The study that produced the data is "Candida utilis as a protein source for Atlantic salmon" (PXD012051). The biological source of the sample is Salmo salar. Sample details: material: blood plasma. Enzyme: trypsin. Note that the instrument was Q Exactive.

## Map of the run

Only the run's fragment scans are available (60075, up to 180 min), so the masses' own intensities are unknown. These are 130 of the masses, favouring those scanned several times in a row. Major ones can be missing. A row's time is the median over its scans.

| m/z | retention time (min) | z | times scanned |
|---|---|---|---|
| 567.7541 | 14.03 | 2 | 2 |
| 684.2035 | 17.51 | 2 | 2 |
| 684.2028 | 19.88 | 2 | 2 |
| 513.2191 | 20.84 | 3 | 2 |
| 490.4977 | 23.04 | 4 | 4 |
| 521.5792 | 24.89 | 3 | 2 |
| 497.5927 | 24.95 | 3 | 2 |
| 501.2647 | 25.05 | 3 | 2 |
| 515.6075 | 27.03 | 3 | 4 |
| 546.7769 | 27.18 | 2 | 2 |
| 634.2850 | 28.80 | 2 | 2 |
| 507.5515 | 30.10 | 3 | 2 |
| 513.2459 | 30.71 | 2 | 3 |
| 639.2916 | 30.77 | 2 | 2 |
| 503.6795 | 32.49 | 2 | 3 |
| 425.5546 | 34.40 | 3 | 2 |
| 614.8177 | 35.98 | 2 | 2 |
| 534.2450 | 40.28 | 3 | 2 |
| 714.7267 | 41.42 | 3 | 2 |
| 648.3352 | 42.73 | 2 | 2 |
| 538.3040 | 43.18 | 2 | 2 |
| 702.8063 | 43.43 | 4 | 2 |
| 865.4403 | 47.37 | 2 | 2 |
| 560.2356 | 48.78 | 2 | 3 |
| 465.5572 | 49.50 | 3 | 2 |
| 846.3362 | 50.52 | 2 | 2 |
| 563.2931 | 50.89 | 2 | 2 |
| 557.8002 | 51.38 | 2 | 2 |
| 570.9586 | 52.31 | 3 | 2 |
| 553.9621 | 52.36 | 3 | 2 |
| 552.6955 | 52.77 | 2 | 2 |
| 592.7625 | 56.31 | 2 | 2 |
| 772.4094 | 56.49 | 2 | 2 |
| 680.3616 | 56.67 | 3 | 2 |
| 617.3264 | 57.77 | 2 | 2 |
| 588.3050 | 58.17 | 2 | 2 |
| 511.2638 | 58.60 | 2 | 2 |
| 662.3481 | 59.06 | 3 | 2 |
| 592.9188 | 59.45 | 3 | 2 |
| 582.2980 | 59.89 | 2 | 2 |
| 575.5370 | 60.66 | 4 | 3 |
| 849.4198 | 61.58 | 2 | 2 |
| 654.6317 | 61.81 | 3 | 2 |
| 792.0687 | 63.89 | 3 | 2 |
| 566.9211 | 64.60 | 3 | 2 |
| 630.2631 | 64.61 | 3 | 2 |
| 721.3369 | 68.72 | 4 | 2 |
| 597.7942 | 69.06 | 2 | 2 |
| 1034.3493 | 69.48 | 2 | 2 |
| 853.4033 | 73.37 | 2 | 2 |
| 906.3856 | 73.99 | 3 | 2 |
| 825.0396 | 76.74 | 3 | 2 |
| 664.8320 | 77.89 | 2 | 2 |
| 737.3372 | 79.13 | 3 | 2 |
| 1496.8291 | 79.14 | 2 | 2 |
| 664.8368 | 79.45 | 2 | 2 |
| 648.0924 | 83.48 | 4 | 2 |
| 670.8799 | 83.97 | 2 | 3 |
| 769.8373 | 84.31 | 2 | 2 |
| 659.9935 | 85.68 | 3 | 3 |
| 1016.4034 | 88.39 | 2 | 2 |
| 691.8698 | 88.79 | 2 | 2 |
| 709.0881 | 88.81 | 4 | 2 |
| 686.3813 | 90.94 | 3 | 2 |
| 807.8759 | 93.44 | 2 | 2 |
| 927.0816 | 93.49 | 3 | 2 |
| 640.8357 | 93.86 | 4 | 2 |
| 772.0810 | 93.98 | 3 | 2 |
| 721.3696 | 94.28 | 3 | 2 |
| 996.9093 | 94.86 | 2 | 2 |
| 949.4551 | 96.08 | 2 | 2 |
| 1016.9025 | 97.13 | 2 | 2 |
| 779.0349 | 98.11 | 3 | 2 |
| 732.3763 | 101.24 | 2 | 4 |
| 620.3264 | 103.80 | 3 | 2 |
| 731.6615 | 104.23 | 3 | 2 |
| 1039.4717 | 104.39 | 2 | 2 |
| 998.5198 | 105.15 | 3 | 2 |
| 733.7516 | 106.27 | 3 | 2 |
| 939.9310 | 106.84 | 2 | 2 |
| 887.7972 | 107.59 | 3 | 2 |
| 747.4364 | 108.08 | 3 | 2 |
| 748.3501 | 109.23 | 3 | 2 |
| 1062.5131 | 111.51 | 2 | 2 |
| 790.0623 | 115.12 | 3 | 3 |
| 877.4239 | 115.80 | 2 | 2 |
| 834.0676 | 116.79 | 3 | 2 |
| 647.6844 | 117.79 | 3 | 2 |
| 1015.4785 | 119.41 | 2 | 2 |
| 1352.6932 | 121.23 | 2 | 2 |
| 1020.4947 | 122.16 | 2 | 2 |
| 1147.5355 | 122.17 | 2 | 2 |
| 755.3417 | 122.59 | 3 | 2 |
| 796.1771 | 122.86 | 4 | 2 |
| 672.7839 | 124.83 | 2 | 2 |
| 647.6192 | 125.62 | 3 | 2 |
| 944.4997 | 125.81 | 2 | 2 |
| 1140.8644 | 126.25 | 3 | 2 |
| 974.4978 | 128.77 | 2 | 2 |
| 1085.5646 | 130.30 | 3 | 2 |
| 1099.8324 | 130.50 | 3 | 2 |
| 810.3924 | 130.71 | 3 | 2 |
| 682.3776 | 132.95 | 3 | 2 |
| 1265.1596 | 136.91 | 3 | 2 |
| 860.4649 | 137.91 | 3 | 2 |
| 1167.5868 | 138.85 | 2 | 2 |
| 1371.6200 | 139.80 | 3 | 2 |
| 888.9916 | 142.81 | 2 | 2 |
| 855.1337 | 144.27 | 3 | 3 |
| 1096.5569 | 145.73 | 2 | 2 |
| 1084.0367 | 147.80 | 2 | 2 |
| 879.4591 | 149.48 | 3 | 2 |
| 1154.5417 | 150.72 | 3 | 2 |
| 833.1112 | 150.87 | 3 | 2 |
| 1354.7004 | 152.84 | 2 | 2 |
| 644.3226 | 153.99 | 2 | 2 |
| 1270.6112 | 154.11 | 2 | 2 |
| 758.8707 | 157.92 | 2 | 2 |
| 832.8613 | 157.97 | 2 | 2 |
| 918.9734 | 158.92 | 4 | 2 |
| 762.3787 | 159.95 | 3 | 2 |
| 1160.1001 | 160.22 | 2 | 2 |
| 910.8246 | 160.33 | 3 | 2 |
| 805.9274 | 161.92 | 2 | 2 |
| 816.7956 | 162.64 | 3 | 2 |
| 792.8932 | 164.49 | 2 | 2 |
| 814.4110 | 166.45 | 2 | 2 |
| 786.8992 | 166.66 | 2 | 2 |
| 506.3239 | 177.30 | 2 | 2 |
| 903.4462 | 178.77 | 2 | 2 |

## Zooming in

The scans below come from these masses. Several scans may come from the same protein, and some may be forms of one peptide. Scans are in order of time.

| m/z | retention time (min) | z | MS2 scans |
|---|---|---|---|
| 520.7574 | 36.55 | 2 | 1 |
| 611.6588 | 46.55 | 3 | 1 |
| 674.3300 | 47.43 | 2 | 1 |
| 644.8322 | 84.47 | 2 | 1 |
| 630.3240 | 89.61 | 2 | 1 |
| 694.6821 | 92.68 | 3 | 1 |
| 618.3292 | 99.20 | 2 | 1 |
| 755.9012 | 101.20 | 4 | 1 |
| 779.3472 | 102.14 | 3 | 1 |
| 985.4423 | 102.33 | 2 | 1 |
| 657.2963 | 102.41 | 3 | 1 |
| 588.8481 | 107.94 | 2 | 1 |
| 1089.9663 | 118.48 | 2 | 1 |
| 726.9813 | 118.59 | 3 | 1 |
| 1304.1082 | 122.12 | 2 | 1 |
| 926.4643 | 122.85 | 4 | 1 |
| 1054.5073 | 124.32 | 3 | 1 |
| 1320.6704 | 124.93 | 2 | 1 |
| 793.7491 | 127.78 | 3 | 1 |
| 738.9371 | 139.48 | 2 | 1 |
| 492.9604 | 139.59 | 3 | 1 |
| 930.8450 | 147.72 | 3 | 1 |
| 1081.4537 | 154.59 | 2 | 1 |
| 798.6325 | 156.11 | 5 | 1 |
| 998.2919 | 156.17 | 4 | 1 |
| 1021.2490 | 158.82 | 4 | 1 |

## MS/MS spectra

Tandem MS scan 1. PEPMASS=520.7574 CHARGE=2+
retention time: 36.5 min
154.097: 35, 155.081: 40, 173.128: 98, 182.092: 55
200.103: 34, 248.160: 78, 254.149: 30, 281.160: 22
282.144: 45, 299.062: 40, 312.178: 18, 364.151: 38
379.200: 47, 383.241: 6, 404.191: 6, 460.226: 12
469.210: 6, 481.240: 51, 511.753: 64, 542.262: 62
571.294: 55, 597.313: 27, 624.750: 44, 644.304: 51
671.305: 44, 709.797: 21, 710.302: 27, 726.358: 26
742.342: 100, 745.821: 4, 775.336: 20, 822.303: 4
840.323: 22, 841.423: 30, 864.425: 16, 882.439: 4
Interpreted peaks:
mz,ion
248.16,y2
379.20,y3
542.26,y4
671.31,y5
742.34,y6
200.10,b2
182.09,b2-H2O
281.16,b3-H2O
282.14,b3-NH3
481.24,b5-H2O
644.30,b6-H2O
775.34,b7-H2O
511.75,p-H2O(2+)
364.15,internal AEY
Interpretation: QAVAEYMTK
Certainty: 99%
From: Complement C3 isoform X1 (LOC106564830, A0A1S3L7F1)

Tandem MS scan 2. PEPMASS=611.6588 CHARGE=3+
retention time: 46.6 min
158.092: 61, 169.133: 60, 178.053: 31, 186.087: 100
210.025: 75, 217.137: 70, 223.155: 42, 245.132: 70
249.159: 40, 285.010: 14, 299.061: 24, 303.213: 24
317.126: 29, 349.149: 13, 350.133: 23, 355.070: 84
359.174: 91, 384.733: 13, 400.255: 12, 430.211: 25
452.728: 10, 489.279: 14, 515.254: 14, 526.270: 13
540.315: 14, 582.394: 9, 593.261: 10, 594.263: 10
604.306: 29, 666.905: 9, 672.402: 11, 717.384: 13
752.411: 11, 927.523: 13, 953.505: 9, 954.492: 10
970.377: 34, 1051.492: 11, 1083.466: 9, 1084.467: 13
Interpreted peaks:
mz,ion
303.21,y2
489.28,y4
604.31,y5
717.38,y6
927.52,y8
452.73,b8(2+)
158.09,y1-NH3
Interpretation: M(ox)IIKEGTDPLLDGEKR selected as M+2
Certainty: 70%
Alternative assignments: other (30%)
From: Complement C3 isoform X1 (LOC106564830, A0A1S3L7F1), if the peptide is right

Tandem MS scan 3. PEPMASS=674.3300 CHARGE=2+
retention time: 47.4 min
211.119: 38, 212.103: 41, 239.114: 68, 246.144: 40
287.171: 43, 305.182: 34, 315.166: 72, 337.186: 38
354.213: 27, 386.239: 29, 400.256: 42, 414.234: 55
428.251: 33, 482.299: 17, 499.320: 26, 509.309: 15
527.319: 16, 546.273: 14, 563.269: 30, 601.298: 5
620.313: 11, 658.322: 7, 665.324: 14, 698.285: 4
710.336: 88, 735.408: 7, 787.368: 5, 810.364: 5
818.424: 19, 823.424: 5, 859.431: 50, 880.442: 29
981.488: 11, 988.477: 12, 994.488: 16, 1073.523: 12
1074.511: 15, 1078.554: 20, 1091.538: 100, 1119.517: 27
Interpreted peaks:
mz,ion
305.18,y3
563.27,y5
710.34,y6
823.42,y7
880.44,y8
994.49,y9
1091.54,y10
546.27,y10(2+)
287.17,y3-H2O
1073.52,y10-H2O
1074.51,y10-NH3
601.30,y11-H2O(2+)
239.11,b2-H2O
620.31,b6-H2O
665.32,p-H2O(2+)
212.10,internal PN
658.32,internal PNGIFE
Interpretation: QQPNGIFEETGK
Certainty: 99%
From: Complement C3 isoform X1 (LOC106564830, A0A1S3L7F1)

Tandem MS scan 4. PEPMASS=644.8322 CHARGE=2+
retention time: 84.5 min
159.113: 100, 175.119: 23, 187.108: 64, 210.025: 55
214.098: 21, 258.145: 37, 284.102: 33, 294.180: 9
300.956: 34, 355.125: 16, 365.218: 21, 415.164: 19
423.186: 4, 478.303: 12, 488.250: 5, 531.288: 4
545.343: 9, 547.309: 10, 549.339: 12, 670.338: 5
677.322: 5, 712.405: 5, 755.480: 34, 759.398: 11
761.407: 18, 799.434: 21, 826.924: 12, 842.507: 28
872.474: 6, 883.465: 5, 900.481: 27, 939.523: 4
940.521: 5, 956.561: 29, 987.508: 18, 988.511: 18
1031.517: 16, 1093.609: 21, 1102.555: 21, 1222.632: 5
Interpreted peaks:
mz,ion
294.18,y2
365.22,y3
478.30,y4
549.34,y5
712.41,y6
799.43,y7
900.48,y8
1031.52,y9
1102.56,y10
187.11,b2
258.15,b3
159.11,a2
423.19,internal TSYA
Interpretation: SVAMTSYALAFK
Certainty: 99%
From: Complement C3 isoform X1 (LOC106564830, A0A1S3L7F1)

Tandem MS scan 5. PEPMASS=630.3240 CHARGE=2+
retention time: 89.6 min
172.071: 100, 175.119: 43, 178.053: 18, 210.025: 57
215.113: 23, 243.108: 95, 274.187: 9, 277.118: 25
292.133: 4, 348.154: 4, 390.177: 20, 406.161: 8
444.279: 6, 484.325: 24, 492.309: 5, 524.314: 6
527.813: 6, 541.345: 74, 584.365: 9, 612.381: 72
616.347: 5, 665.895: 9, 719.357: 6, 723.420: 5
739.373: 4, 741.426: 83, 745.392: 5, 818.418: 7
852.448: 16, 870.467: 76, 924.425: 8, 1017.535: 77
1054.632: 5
Interpreted peaks:
mz,ion
175.12,y1
274.19,y2
484.33,y4
541.35,y5
612.38,y6
741.43,y7
870.47,y8
1017.54,y9
172.07,b2
243.11,b3
390.18,b4
524.31,y5-NH3
723.42,y7-H2O
215.11,a3
277.12,internal FE
348.15,internal AFE
406.16,internal FEE
Interpretation: (carb)-AGAFEEAGPIVR
Certainty: 90%
From: Complement C3 isoform X1 (LOC106564830, A0A1S3L7F1)

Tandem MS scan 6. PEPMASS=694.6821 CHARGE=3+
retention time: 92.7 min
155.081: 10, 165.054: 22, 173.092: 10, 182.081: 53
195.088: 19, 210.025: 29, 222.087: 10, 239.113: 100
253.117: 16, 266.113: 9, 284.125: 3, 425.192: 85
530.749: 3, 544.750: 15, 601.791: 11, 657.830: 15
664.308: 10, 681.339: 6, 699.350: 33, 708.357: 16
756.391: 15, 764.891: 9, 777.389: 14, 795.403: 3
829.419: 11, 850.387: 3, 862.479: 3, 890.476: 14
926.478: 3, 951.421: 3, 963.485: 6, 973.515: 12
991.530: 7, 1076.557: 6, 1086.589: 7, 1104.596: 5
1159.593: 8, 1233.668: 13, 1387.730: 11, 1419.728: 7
Interpreted peaks:
mz,ion
182.08,y1
253.12,y2
239.11,b2
425.19,b3
708.36,b6
951.42,b8
544.75,b9(2+)
657.83,b11(2+)
764.89,b13(2+)
829.42,b14(2+)
699.35,b12-H2O(2+)
756.39,b13-NH3(2+)
155.08,internal AT-H2O
173.09,internal AT
664.31,internal PVSENH
Interpretation: THWPVSENHLLTLEATAY
Certainty: 99%
From: Complement C3 isoform X1 (LOC106564830, A0A1S3L7F1)

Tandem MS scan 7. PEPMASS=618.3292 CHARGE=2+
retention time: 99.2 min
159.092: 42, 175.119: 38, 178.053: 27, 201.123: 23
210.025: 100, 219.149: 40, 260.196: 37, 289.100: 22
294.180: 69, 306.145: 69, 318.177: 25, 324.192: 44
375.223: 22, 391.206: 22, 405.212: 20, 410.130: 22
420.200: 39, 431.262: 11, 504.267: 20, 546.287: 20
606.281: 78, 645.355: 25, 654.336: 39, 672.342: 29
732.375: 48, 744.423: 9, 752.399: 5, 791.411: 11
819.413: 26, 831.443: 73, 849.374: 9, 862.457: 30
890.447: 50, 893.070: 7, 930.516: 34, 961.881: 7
Interpreted peaks:
mz,ion
260.20,y2
375.22,y3
504.27,y4
732.38,y6
831.44,y7
930.52,y8
306.15,b3
405.21,b4
Interpretation: TGFVVDIEDLK
Certainty: 99%
From: Complement C3 isoform X1 (LOC106564830, A0A1S3L7F1)

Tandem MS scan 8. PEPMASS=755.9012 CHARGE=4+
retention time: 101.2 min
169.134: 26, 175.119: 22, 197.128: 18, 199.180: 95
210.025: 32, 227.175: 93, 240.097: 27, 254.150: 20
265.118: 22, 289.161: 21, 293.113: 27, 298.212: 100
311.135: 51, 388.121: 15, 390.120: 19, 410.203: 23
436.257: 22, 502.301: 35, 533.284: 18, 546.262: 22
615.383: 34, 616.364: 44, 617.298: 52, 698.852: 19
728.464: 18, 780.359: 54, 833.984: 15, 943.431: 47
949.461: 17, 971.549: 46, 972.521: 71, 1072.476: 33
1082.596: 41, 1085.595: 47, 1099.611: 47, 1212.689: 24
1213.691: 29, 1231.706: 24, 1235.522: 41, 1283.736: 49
Interpreted peaks:
mz,ion
175.12,y1
289.16,y2
546.26,y4
617.30,y5
780.36,y6
943.43,y7
1072.48,y8
1235.52,y9
1231.71,b11
616.36,b11(2+)
265.12,y4-NH3(2+)
949.46,y16-H2O(2+)
1213.69,b11-H2O
833.98,b16-H2O(2+)
254.15,internal PVG
Interpretation: IHKVQDVGLLQPVGVTVYEYYAQENR selected as M+2
Certainty: 90%
From: Complement C3 isoform X1 (LOC106564830, A0A1S3L7F1)

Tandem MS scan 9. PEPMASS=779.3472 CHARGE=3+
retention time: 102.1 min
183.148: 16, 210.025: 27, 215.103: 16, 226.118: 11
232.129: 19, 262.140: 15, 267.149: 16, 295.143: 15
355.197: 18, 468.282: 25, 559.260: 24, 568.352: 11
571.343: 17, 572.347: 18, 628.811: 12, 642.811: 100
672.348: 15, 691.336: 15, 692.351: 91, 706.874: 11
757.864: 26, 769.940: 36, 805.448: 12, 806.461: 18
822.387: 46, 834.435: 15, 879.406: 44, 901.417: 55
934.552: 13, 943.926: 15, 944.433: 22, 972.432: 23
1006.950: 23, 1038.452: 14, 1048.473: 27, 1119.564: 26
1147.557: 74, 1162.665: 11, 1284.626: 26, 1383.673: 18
Interpreted peaks:
mz,ion
232.13,y2
559.26,b4
672.35,b5
901.42,b7
1048.47,b8
1147.56,b9
1284.63,b10
642.81,b10(2+)
1383.67,b11
692.35,b11(2+)
757.86,b12(2+)
822.39,b13(2+)
879.41,b14(2+)
943.93,b15(2+)
972.43,b16(2+)
215.10,y2-NH3
1119.56,a9
944.43,b15(2+) isotope
Interpretation: RC(cam)LEINDFVHVMENEGC(cam)VN selected as M+1
Certainty: 99%
From: Complement C3 isoform X1 (LOC106564830, A0A1S3L7F1)

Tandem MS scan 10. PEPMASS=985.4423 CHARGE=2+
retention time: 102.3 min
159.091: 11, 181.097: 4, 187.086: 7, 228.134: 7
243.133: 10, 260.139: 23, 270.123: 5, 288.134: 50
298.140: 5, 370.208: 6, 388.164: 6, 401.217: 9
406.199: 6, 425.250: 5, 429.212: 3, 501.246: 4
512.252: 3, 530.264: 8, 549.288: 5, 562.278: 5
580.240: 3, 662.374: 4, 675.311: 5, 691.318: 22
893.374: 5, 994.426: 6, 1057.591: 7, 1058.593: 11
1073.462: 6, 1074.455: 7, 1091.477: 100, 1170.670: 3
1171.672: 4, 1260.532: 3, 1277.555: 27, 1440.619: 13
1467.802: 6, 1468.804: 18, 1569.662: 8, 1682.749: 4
Interpreted peaks:
mz,ion
562.28,y4
691.32,y5
893.37,y7
994.43,y8
1091.48,y9
1277.56,y10
1440.62,y11
1569.66,y12
1682.75,y13
288.13,b2
401.22,b3
530.26,b4
1073.46,y9-H2O
1074.46,y9-NH3
1260.53,y10-NH3
270.12,b2-H2O
512.25,b4-H2O
675.31,b5-H2O
260.14,a2
228.13,internal NI
243.13,internal IE
388.16,internal C(cam)NI
406.20,internal IEY
429.21,internal WIE
159.09,Imm-W
Interpretation: TWIEYWPTSDEC(cam)NIR
Certainty: 99%
From: Complement C3 isoform X1 (LOC106564830, A0A1S3L7F1)

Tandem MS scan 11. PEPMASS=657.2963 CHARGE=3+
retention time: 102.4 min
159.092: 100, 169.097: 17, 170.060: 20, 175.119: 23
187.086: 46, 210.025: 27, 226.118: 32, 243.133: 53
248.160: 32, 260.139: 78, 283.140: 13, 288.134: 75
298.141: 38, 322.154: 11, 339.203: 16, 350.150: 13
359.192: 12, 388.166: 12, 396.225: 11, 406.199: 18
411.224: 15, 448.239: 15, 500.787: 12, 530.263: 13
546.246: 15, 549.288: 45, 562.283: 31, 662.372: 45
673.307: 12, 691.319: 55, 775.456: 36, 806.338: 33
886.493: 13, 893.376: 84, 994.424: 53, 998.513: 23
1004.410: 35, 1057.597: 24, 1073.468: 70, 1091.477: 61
The same neutral mass as scan 10, at another charge and at about the same time. The peaks in common include scan 10's b2, b4, y4, y5, y7, y8 and y9.
Interpreted peaks:
mz,ion
175.12,y1
562.28,y4
691.32,y5
806.34,y6
893.38,y7
994.42,y8
1091.48,y9
546.25,y9(2+)
288.13,b2
530.26,b4
673.31,y5-H2O
1073.47,y9-H2O
260.14,a2
243.13,internal IE
322.15,internal YW-CO
350.15,internal YW
388.17,internal C(cam)NI
406.20,internal IEY
159.09,Imm-W
Interpretation: TWIEYWPTSDEC(cam)NIR
Certainty: 99%
From: Complement C3 isoform X1 (LOC106564830, A0A1S3L7F1)

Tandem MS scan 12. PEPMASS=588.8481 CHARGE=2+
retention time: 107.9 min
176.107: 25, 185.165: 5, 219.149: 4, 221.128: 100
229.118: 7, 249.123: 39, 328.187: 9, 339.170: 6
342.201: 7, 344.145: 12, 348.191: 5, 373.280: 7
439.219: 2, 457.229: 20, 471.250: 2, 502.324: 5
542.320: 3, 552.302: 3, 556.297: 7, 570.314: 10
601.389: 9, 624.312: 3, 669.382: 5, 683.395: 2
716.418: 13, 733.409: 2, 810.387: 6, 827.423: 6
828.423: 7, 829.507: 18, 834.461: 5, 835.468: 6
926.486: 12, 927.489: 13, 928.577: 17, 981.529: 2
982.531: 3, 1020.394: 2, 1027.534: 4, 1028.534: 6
Interpreted peaks:
mz,ion
373.28,y3
502.32,y4
601.39,y5
716.42,y6
829.51,y7
928.58,y8
249.12,b2
348.19,b3
221.13,a2
229.12,internal LD
328.19,internal VLD
342.20,internal VEL
344.15,internal DVE
457.23,internal LDVE
Interpretation: TFVLDVELIK
Certainty: 99%
From: Complement C3 isoform X1 (LOC106564830, A0A1S3L7F1)

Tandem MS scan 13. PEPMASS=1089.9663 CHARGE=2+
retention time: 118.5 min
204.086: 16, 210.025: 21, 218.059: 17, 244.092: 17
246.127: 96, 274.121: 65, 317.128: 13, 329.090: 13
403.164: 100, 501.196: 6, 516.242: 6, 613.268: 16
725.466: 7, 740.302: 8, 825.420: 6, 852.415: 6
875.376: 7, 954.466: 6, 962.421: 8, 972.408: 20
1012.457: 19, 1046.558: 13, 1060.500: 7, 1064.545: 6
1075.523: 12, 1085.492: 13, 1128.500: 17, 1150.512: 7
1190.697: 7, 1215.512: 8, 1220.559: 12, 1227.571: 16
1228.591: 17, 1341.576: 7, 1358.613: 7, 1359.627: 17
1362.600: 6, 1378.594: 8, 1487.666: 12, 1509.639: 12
Interpreted peaks:
mz,ion
274.12,b2
403.16,b3
516.24,b4
1128.50,b9
1227.57,b10
1358.61,b11
1487.67,b12
613.27,b5-NH3
875.38,b7-NH3
1341.58,b11-NH3
246.13,a2
218.06,internal GC(cam)
244.09,internal EN
317.13,internal GC(cam)V
Interpretation: C(cam)LEINDFVHVMENEGC(cam)VN
Certainty: 90%
From: Complement C3 isoform X1 (LOC106564830, A0A1S3L7F1)

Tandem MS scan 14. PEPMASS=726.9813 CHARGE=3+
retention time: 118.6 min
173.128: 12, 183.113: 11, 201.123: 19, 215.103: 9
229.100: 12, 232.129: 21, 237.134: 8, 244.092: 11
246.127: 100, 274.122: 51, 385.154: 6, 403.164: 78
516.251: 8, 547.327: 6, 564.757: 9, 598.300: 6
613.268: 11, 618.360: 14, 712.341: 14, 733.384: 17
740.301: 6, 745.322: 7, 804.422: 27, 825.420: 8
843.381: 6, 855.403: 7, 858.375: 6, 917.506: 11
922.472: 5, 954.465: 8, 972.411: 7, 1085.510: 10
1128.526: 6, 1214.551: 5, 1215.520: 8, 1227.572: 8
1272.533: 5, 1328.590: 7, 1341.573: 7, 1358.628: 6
The same neutral mass as scan 13, at another charge and at about the same time. Recurring here: that scan's b2, b3, b4, b10 and b11.
Interpreted peaks:
mz,ion
232.13,y2
274.12,b2
403.16,b3
516.25,b4
745.32,b6
1128.53,b9
564.76,b9(2+)
1227.57,b10
1358.63,b11
215.10,y2-NH3
385.15,b3-H2O
613.27,b5-NH3
1341.57,b11-NH3
246.13,a2
237.13,internal VH
244.09,internal EN
Interpretation: C(cam)LEINDFVHVMENEGC(cam)VN
Certainty: 90%
From: Complement C3 isoform X1 (LOC106564830, A0A1S3L7F1)

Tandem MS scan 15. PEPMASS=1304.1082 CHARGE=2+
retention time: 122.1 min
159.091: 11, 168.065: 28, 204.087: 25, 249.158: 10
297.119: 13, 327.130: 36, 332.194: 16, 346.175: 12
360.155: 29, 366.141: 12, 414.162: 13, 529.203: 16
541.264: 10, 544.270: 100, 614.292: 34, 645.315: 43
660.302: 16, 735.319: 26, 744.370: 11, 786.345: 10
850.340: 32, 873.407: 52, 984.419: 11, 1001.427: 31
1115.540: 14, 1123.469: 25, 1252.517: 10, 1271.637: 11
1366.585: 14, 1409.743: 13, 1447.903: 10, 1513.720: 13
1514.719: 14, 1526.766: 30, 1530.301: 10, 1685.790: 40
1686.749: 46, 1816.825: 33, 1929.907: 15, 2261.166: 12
Interpreted peaks:
mz,ion
614.29,y4
786.35,y6
1001.43,y8
1513.72,y13
1685.79,y15
1816.83,y16
1929.91,y17
984.42,y8-NH3
297.12,b3-H2O
660.30,b6-H2O
1514.72,y13 isotope
Interpretation: EGQSYLLMGDTANLIQSGDRFEY
Certainty: 90%
From: Complement C3 isoform X1 (LOC106564830, A0A1S3L7F1)

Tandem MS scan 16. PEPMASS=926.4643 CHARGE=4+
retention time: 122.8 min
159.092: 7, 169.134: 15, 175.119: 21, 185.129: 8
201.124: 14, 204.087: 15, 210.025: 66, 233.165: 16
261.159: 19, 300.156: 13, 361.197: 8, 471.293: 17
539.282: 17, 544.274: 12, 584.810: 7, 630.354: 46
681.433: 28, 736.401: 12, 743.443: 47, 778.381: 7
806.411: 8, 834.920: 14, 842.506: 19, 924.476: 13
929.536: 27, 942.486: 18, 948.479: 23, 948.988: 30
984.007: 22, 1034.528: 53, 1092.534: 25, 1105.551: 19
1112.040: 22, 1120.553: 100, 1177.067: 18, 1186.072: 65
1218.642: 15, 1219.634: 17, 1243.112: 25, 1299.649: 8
Interpreted peaks:
mz,ion
175.12,y1
736.40,y6
584.81,y9(2+)
778.38,y13(2+)
834.92,y14(2+)
948.48,y16(2+)
984.01,y17(2+)
1034.53,y18(2+)
1120.55,y20(2+)
1186.07,y21(2+)
185.13,b2
300.16,b3
942.49,b9
1105.55,b10
1218.64,b11
1112.04,y20-NH3(2+)
1177.07,y21-H2O(2+)
924.48,b9-H2O
544.27,b10-H2O(2+)
948.99,y16(2+) isotope
Interpretation: ALDLKEGQSYLLMGDTANLIQSGDRFEYVLGER selected as M+1
Certainty: 30%
Alternative assignments: other (70%)
From: Complement C3 isoform X1 (LOC106564830, A0A1S3L7F1), if the peptide is right

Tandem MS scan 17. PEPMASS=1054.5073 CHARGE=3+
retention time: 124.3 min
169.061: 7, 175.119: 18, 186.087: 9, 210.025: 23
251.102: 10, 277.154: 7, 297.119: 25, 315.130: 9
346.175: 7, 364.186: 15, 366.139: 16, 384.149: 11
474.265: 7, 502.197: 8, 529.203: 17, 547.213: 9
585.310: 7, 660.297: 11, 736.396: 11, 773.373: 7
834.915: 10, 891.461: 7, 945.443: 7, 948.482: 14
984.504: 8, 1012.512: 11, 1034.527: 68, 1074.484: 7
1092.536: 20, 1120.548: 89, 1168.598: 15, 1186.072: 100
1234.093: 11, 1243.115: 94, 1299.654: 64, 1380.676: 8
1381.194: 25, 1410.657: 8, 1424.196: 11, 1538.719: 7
Interpreted peaks:
mz,ion
175.12,y1
474.27,y4
736.40,y6
1012.51,y8
1168.60,y9
834.92,y14(2+)
891.46,y15(2+)
948.48,y16(2+)
1034.53,y18(2+)
1120.55,y20(2+)
1186.07,y21(2+)
1380.68,y24(2+)
1424.20,y25(2+)
315.13,b3
1410.66,y12-NH3
1538.72,y13-NH3
1234.09,y22-NH3(2+)
169.06,b2-H2O
297.12,b3-H2O
384.15,b4-H2O
547.21,b5-H2O
660.30,b6-H2O
773.37,b7-H2O
186.09,internal GQ
251.10,internal SY
277.15,internal YL
346.18,internal SYL-H2O
364.19,internal SYL
Interpretation: EGQSYLLMGDTANLIQSGDRFEYVLGER
Certainty: 90%
From: Complement C3 isoform X1 (LOC106564830, A0A1S3L7F1)

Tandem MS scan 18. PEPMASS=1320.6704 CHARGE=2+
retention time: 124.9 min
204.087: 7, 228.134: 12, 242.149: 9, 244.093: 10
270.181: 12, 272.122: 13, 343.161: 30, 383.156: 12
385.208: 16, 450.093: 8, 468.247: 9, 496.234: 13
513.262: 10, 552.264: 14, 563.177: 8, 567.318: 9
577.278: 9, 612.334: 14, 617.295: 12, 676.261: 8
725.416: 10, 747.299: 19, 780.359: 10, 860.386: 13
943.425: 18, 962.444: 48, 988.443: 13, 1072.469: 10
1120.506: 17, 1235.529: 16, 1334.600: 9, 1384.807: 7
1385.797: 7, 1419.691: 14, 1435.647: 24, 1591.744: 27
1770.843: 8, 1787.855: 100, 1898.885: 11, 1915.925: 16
Interpreted peaks:
mz,ion
617.30,y5
780.36,y6
943.43,y7
1072.47,y8
1235.53,y9
1334.60,y10
1435.65,y11
1591.74,y13
1787.86,y15
1915.93,y16
228.13,b2
343.16,b3
612.33,b6
725.42,b7
1770.84,y15-NH3
1898.89,y16-NH3
242.15,internal LQ
244.09,internal QD
270.18,internal VGL
272.12,internal DVG
385.21,internal DVGL
Interpretation: VQDVGLLQPVGVTVYEYYAQENR
Certainty: 99%
From: Complement C3 isoform X1 (LOC106564830, A0A1S3L7F1)

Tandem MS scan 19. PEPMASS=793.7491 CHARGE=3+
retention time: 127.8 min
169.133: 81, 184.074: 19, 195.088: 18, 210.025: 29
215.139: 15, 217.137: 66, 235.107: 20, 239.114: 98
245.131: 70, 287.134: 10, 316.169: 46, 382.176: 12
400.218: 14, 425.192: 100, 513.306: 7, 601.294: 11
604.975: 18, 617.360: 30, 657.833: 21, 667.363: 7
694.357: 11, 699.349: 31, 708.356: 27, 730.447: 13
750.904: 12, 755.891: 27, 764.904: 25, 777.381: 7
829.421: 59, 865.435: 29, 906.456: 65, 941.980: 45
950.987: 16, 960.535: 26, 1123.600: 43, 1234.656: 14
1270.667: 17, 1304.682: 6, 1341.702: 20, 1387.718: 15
Against scan 6, the neutral mass is about 297.20 Da heavier. Recurring here: scan 6's b2, b3, b6, b11(2+), b13(2+) and b14(2+).
Interpreted peaks:
mz,ion
239.11,b2
425.19,b3
708.36,b6
601.29,b10(2+)
657.83,b11(2+)
764.90,b13(2+)
829.42,b14(2+)
950.99,b17(2+)
699.35,b12-H2O(2+)
755.89,b13-H2O(2+)
906.46,b16-H2O(2+)
941.98,b17-H2O(2+)
215.14,internal LT
235.11,internal AY
Interpretation: THWPVSENHLLTLEATAYALL
Certainty: 90%
From: Complement C3 isoform X1 (LOC106564830, A0A1S3L7F1)

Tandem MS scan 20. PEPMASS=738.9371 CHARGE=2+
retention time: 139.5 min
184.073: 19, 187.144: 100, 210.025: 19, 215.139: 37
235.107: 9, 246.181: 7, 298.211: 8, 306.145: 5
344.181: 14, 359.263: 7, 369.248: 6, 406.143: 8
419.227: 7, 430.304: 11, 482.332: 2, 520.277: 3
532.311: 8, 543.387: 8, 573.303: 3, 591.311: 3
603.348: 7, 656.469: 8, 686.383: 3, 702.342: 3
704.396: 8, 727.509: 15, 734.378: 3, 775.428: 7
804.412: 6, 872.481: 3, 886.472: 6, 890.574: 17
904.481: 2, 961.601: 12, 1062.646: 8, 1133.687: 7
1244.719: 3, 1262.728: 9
Interpreted peaks:
mz,ion
246.18,y2
359.26,y3
430.30,y4
543.39,y5
656.47,y6
727.51,y7
890.57,y8
961.60,y9
1062.65,y10
1133.69,y11
1262.73,y12
215.14,b2
344.18,b3
1244.72,y12-H2O
187.14,a2
235.11,internal AY
298.21,internal ALL
306.15,internal AYA
369.25,internal ALLA
419.23,internal AYAL
Interpretation: TLEATAYALLALVK
Certainty: 99%
From: Complement C3 isoform X1 (LOC106564830, A0A1S3L7F1)

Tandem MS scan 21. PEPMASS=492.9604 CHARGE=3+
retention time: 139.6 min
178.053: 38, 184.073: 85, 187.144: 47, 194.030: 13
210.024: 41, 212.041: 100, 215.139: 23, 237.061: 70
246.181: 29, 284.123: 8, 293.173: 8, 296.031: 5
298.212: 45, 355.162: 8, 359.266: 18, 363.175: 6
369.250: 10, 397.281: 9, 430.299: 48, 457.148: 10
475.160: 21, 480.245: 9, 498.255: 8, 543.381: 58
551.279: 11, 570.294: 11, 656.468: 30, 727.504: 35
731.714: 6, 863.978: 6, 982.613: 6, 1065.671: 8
Same neutral mass as scan 20, in a different charge state and at about the same time. The peaks in common include scan 20's b2, y2, y3, y4, y5, y6 and y7.
Interpreted peaks:
mz,ion
246.18,y2
359.27,y3
430.30,y4
543.38,y5
656.47,y6
727.50,y7
215.14,b2
498.26,b5-H2O
187.14,a2
298.21,internal ALL
369.25,internal ALLA
397.28,internal LALV
Interpretation: TLEATAYALLALVK
Certainty: 99%
From: Complement C3 isoform X1 (LOC106564830, A0A1S3L7F1)

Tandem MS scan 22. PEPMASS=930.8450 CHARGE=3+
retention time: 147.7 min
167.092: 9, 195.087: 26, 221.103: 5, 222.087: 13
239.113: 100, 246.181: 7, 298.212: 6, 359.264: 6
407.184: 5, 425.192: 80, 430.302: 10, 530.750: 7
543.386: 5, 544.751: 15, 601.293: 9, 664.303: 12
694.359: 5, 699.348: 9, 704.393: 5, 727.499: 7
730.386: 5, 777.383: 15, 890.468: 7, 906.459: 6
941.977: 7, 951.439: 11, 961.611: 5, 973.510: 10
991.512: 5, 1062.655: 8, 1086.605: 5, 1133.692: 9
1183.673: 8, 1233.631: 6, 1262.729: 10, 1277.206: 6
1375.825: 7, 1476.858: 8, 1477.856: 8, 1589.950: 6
Relative to scan 19, the neutral mass is about 411.29 Da heavier. Recurring here: that scan's b2, b3 and b10(2+).
Interpreted peaks:
mz,ion
246.18,y2
359.26,y3
430.30,y4
543.39,y5
727.50,y7
961.61,y9
1062.66,y10
1133.69,y11
1262.73,y12
1375.83,y13
1476.86,y14
1589.95,y15
1183.67,y22(2+)
239.11,b2
425.19,b3
951.44,b8
544.75,b9(2+)
601.29,b10(2+)
221.10,b2-H2O
407.18,b3-H2O
699.35,b12-H2O(2+)
906.46,b16-H2O(2+)
941.98,b17-H2O(2+)
298.21,internal ALL
664.30,internal PVSENH
1477.86,y14 isotope
Interpretation: THWPVSENHLLTLEATAYALLALVK
Certainty: 99%
From: Complement C3 isoform X1 (LOC106564830, A0A1S3L7F1)

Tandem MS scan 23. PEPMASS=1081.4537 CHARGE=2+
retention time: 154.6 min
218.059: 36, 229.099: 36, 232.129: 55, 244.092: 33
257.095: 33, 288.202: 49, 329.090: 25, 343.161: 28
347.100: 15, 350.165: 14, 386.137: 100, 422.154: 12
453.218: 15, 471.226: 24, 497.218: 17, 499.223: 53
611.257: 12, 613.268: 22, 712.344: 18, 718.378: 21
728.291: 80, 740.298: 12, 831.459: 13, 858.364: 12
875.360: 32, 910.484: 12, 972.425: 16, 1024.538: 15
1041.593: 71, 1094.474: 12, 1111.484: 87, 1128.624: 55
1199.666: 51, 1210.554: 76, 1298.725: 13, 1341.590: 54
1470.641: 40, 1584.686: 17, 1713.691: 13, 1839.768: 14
Against scan 13, the neutral mass is about 17.03 Da lighter. Shifted by that mass: scan 13's b2 to 257.10, b3 to 386.14, b4 to 499.22, b9 to 1111.48, b10 to 1210.55.
Interpreted peaks:
mz,ion
232.13,y2
257.10,b2
386.14,b3
499.22,b4
613.27,b5
728.29,b6
875.36,b7
1111.48,b9
1210.55,b10
1341.59,b11
1470.64,b12
1584.69,b13
1094.47,b9-NH3
229.10,a2
471.23,a4
218.06,internal GC(cam)
244.09,internal EN
329.09,internal EGC(cam)-H2O
343.16,internal IND
347.10,internal EGC(cam)
497.22,internal HVME
Interpretation: C(pyrocam)LEINDFVHVMENEGC(cam)VN
Certainty: 75%
Alternative assignments: other (25%)
From: Complement C3 isoform X1 (LOC106564830, A0A1S3L7F1), if the peptide is right

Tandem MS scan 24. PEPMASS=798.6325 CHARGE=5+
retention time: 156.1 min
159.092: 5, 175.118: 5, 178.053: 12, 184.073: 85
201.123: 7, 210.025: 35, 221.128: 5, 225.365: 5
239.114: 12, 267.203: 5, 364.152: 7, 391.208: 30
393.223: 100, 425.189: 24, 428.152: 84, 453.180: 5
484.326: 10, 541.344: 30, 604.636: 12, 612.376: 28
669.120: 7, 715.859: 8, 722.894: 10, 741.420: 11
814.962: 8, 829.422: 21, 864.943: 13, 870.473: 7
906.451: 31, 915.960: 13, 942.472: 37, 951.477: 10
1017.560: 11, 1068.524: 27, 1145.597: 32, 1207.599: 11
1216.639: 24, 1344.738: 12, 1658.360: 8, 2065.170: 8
Interpreted peaks:
mz,ion
175.12,y1
484.33,y4
541.34,y5
612.38,y6
741.42,y7
870.47,y8
1145.60,y11
1216.64,y12
1344.74,y13
239.11,b2
425.19,b3
829.42,b14(2+)
864.94,b15(2+)
906.45,b16-H2O(2+)
942.47,b17-NH3(2+)
159.09,Imm-W
Interpretation: THWPVSENHLLTLEATAYALLALVKAGAFEEAGPIVR selected as M+1
Certainty: 65%
Alternative assignments: THWPVSEN(deam)HLLTLEATAYALLALVKAGAFEEAGPIVR (20%)
From: Complement C3 isoform X1 (LOC106564830, A0A1S3L7F1)

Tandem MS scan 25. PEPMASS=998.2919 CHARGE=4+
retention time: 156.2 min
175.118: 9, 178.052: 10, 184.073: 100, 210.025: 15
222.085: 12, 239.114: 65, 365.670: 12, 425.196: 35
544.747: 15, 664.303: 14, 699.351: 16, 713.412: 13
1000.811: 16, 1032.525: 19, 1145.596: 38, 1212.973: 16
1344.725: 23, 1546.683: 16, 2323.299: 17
Interpreted peaks:
mz,ion
175.12,y1
1145.60,y11
1344.73,y13
239.11,b2
425.20,b3
544.75,b9(2+)
1032.53,b18(2+)
699.35,b12-H2O(2+)
664.30,internal PVSENH
Interpretation: THWPVSENHLLTLEATAYALLALVKAGAFEEAGPIVR selected as M+2
Certainty: 60%
Alternative assignments: other (40%)
From: Complement C3 isoform X1 (LOC106564830, A0A1S3L7F1), if the peptide is right

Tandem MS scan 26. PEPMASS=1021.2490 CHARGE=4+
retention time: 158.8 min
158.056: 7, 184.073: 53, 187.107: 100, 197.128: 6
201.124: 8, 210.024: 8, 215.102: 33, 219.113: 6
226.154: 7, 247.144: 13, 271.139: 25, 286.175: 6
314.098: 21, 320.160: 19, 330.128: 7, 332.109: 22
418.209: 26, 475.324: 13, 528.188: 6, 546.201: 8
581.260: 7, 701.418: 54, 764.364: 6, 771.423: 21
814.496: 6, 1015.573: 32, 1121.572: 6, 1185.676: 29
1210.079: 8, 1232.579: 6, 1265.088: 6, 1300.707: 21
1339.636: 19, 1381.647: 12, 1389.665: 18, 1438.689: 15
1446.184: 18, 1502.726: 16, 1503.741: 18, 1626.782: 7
Interpreted peaks:
mz,ion
475.32,y4
701.42,y6
814.50,y7
1015.57,y9
1185.68,y11
1300.71,y12
1389.67,y24(2+)
1446.18,y25(2+)
1502.73,y26(2+)
215.10,b2
330.13,b3
546.20,b5
1265.09,y22-NH3(2+)
528.19,b5-H2O
187.11,a2
201.12,internal IS
219.11,internal AF
247.14,internal FV
286.18,internal LTA
314.10,internal DDT-H2O
320.16,internal TAF
332.11,internal DDT
Interpretation: DVDDTLTAFVLITMQEAHTIC(cam)ENYDGISNLPESIKK selected as M+1
Certainty: 80%
Alternative assignments: DVDDTLTAFVLITMQEAHTIC(cam)EN(deam)YDGISNLPESIKK (5%); other (15%)
From: Complement C3 isoform X1 (LOC106564830, A0A1S3L7F1)

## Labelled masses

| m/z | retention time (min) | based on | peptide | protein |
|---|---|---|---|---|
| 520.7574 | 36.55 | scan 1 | QAVAEYMTK | Complement C3 isoform X1 (A0A1S3L7F1) |
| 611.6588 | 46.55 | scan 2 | M(ox)IIKEGTDPLLDGEKR selected as M+2 (uncertain) | Complement C3 isoform X1 (A0A1S3L7F1), if the peptide is right |
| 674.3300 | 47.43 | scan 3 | QQPNGIFEETGK | Complement C3 isoform X1 (A0A1S3L7F1) |
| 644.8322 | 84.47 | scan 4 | SVAMTSYALAFK | Complement C3 isoform X1 (A0A1S3L7F1) |
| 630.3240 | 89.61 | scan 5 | (carb)-AGAFEEAGPIVR | Complement C3 isoform X1 (A0A1S3L7F1) |
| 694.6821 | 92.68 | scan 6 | THWPVSENHLLTLEATAY | Complement C3 isoform X1 (A0A1S3L7F1) |
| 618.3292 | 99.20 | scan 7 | TGFVVDIEDLK | Complement C3 isoform X1 (A0A1S3L7F1) |
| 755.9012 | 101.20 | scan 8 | IHKVQDVGLLQPVGVTVYEYYAQENR selected as M+2 | Complement C3 isoform X1 (A0A1S3L7F1) |
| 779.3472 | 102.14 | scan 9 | RC(cam)LEINDFVHVMENEGC(cam)VN selected as M+1 | Complement C3 isoform X1 (A0A1S3L7F1) |
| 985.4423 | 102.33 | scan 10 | TWIEYWPTSDEC(cam)NIR | Complement C3 isoform X1 (A0A1S3L7F1) |
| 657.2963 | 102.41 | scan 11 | TWIEYWPTSDEC(cam)NIR | Complement C3 isoform X1 (A0A1S3L7F1) |
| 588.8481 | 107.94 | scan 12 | TFVLDVELIK | Complement C3 isoform X1 (A0A1S3L7F1) |
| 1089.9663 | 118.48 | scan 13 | C(cam)LEINDFVHVMENEGC(cam)VN | Complement C3 isoform X1 (A0A1S3L7F1) |
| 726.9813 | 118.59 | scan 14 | C(cam)LEINDFVHVMENEGC(cam)VN | Complement C3 isoform X1 (A0A1S3L7F1) |
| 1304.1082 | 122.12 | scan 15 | EGQSYLLMGDTANLIQSGDRFEY | Complement C3 isoform X1 (A0A1S3L7F1) |
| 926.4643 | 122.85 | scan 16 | ALDLKEGQSYLLMGDTANLIQSGDRFEYVLGER selected as M+1 (only a guess) | Complement C3 isoform X1 (A0A1S3L7F1), if the peptide is right |
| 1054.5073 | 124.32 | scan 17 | EGQSYLLMGDTANLIQSGDRFEYVLGER | Complement C3 isoform X1 (A0A1S3L7F1) |
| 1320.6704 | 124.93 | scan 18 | VQDVGLLQPVGVTVYEYYAQENR | Complement C3 isoform X1 (A0A1S3L7F1) |
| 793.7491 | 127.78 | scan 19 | THWPVSENHLLTLEATAYALL | Complement C3 isoform X1 (A0A1S3L7F1) |
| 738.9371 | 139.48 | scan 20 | TLEATAYALLALVK | Complement C3 isoform X1 (A0A1S3L7F1) |
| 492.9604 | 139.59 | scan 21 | TLEATAYALLALVK | Complement C3 isoform X1 (A0A1S3L7F1) |
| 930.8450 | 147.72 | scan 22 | THWPVSENHLLTLEATAYALLALVK | Complement C3 isoform X1 (A0A1S3L7F1) |
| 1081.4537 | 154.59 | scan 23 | C(pyrocam)LEINDFVHVMENEGC(cam)VN (uncertain) | Complement C3 isoform X1 (A0A1S3L7F1), if the peptide is right |
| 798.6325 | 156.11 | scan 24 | THWPVSENHLLTLEATAYALLALVKAGAFEEAGPIVR selected as M+1 (uncertain) | Complement C3 isoform X1 (A0A1S3L7F1) |
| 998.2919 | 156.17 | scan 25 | THWPVSENHLLTLEATAYALLALVKAGAFEEAGPIVR selected as M+2 (uncertain) | Complement C3 isoform X1 (A0A1S3L7F1), if the peptide is right |
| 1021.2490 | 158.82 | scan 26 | DVDDTLTAFVLITMQEAHTIC(cam)ENYDGISNLPESIKK selected as M+1 (uncertain) | Complement C3 isoform X1 (A0A1S3L7F1) |

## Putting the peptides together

- Scans 1, 3, 4, 5, 6, 7, 8, 9, 10, 11, 12, 13, 14, 15, 17, 18, 19, 20, 21, 22, 24 and 26: 19 peptides of Complement C3 isoform X1 (LOC106564830, A0A1S3L7F1). These scans cover residues 1102-1113, 1127-1162, 1179-1190, 1207-1243, 1266-1274, 1350-1359, 1397-1407, 1451-1476, 1586-1628 and 1634-1652 of its 1652 residues. Scans 2, 16, 23 and 25 may belong here too.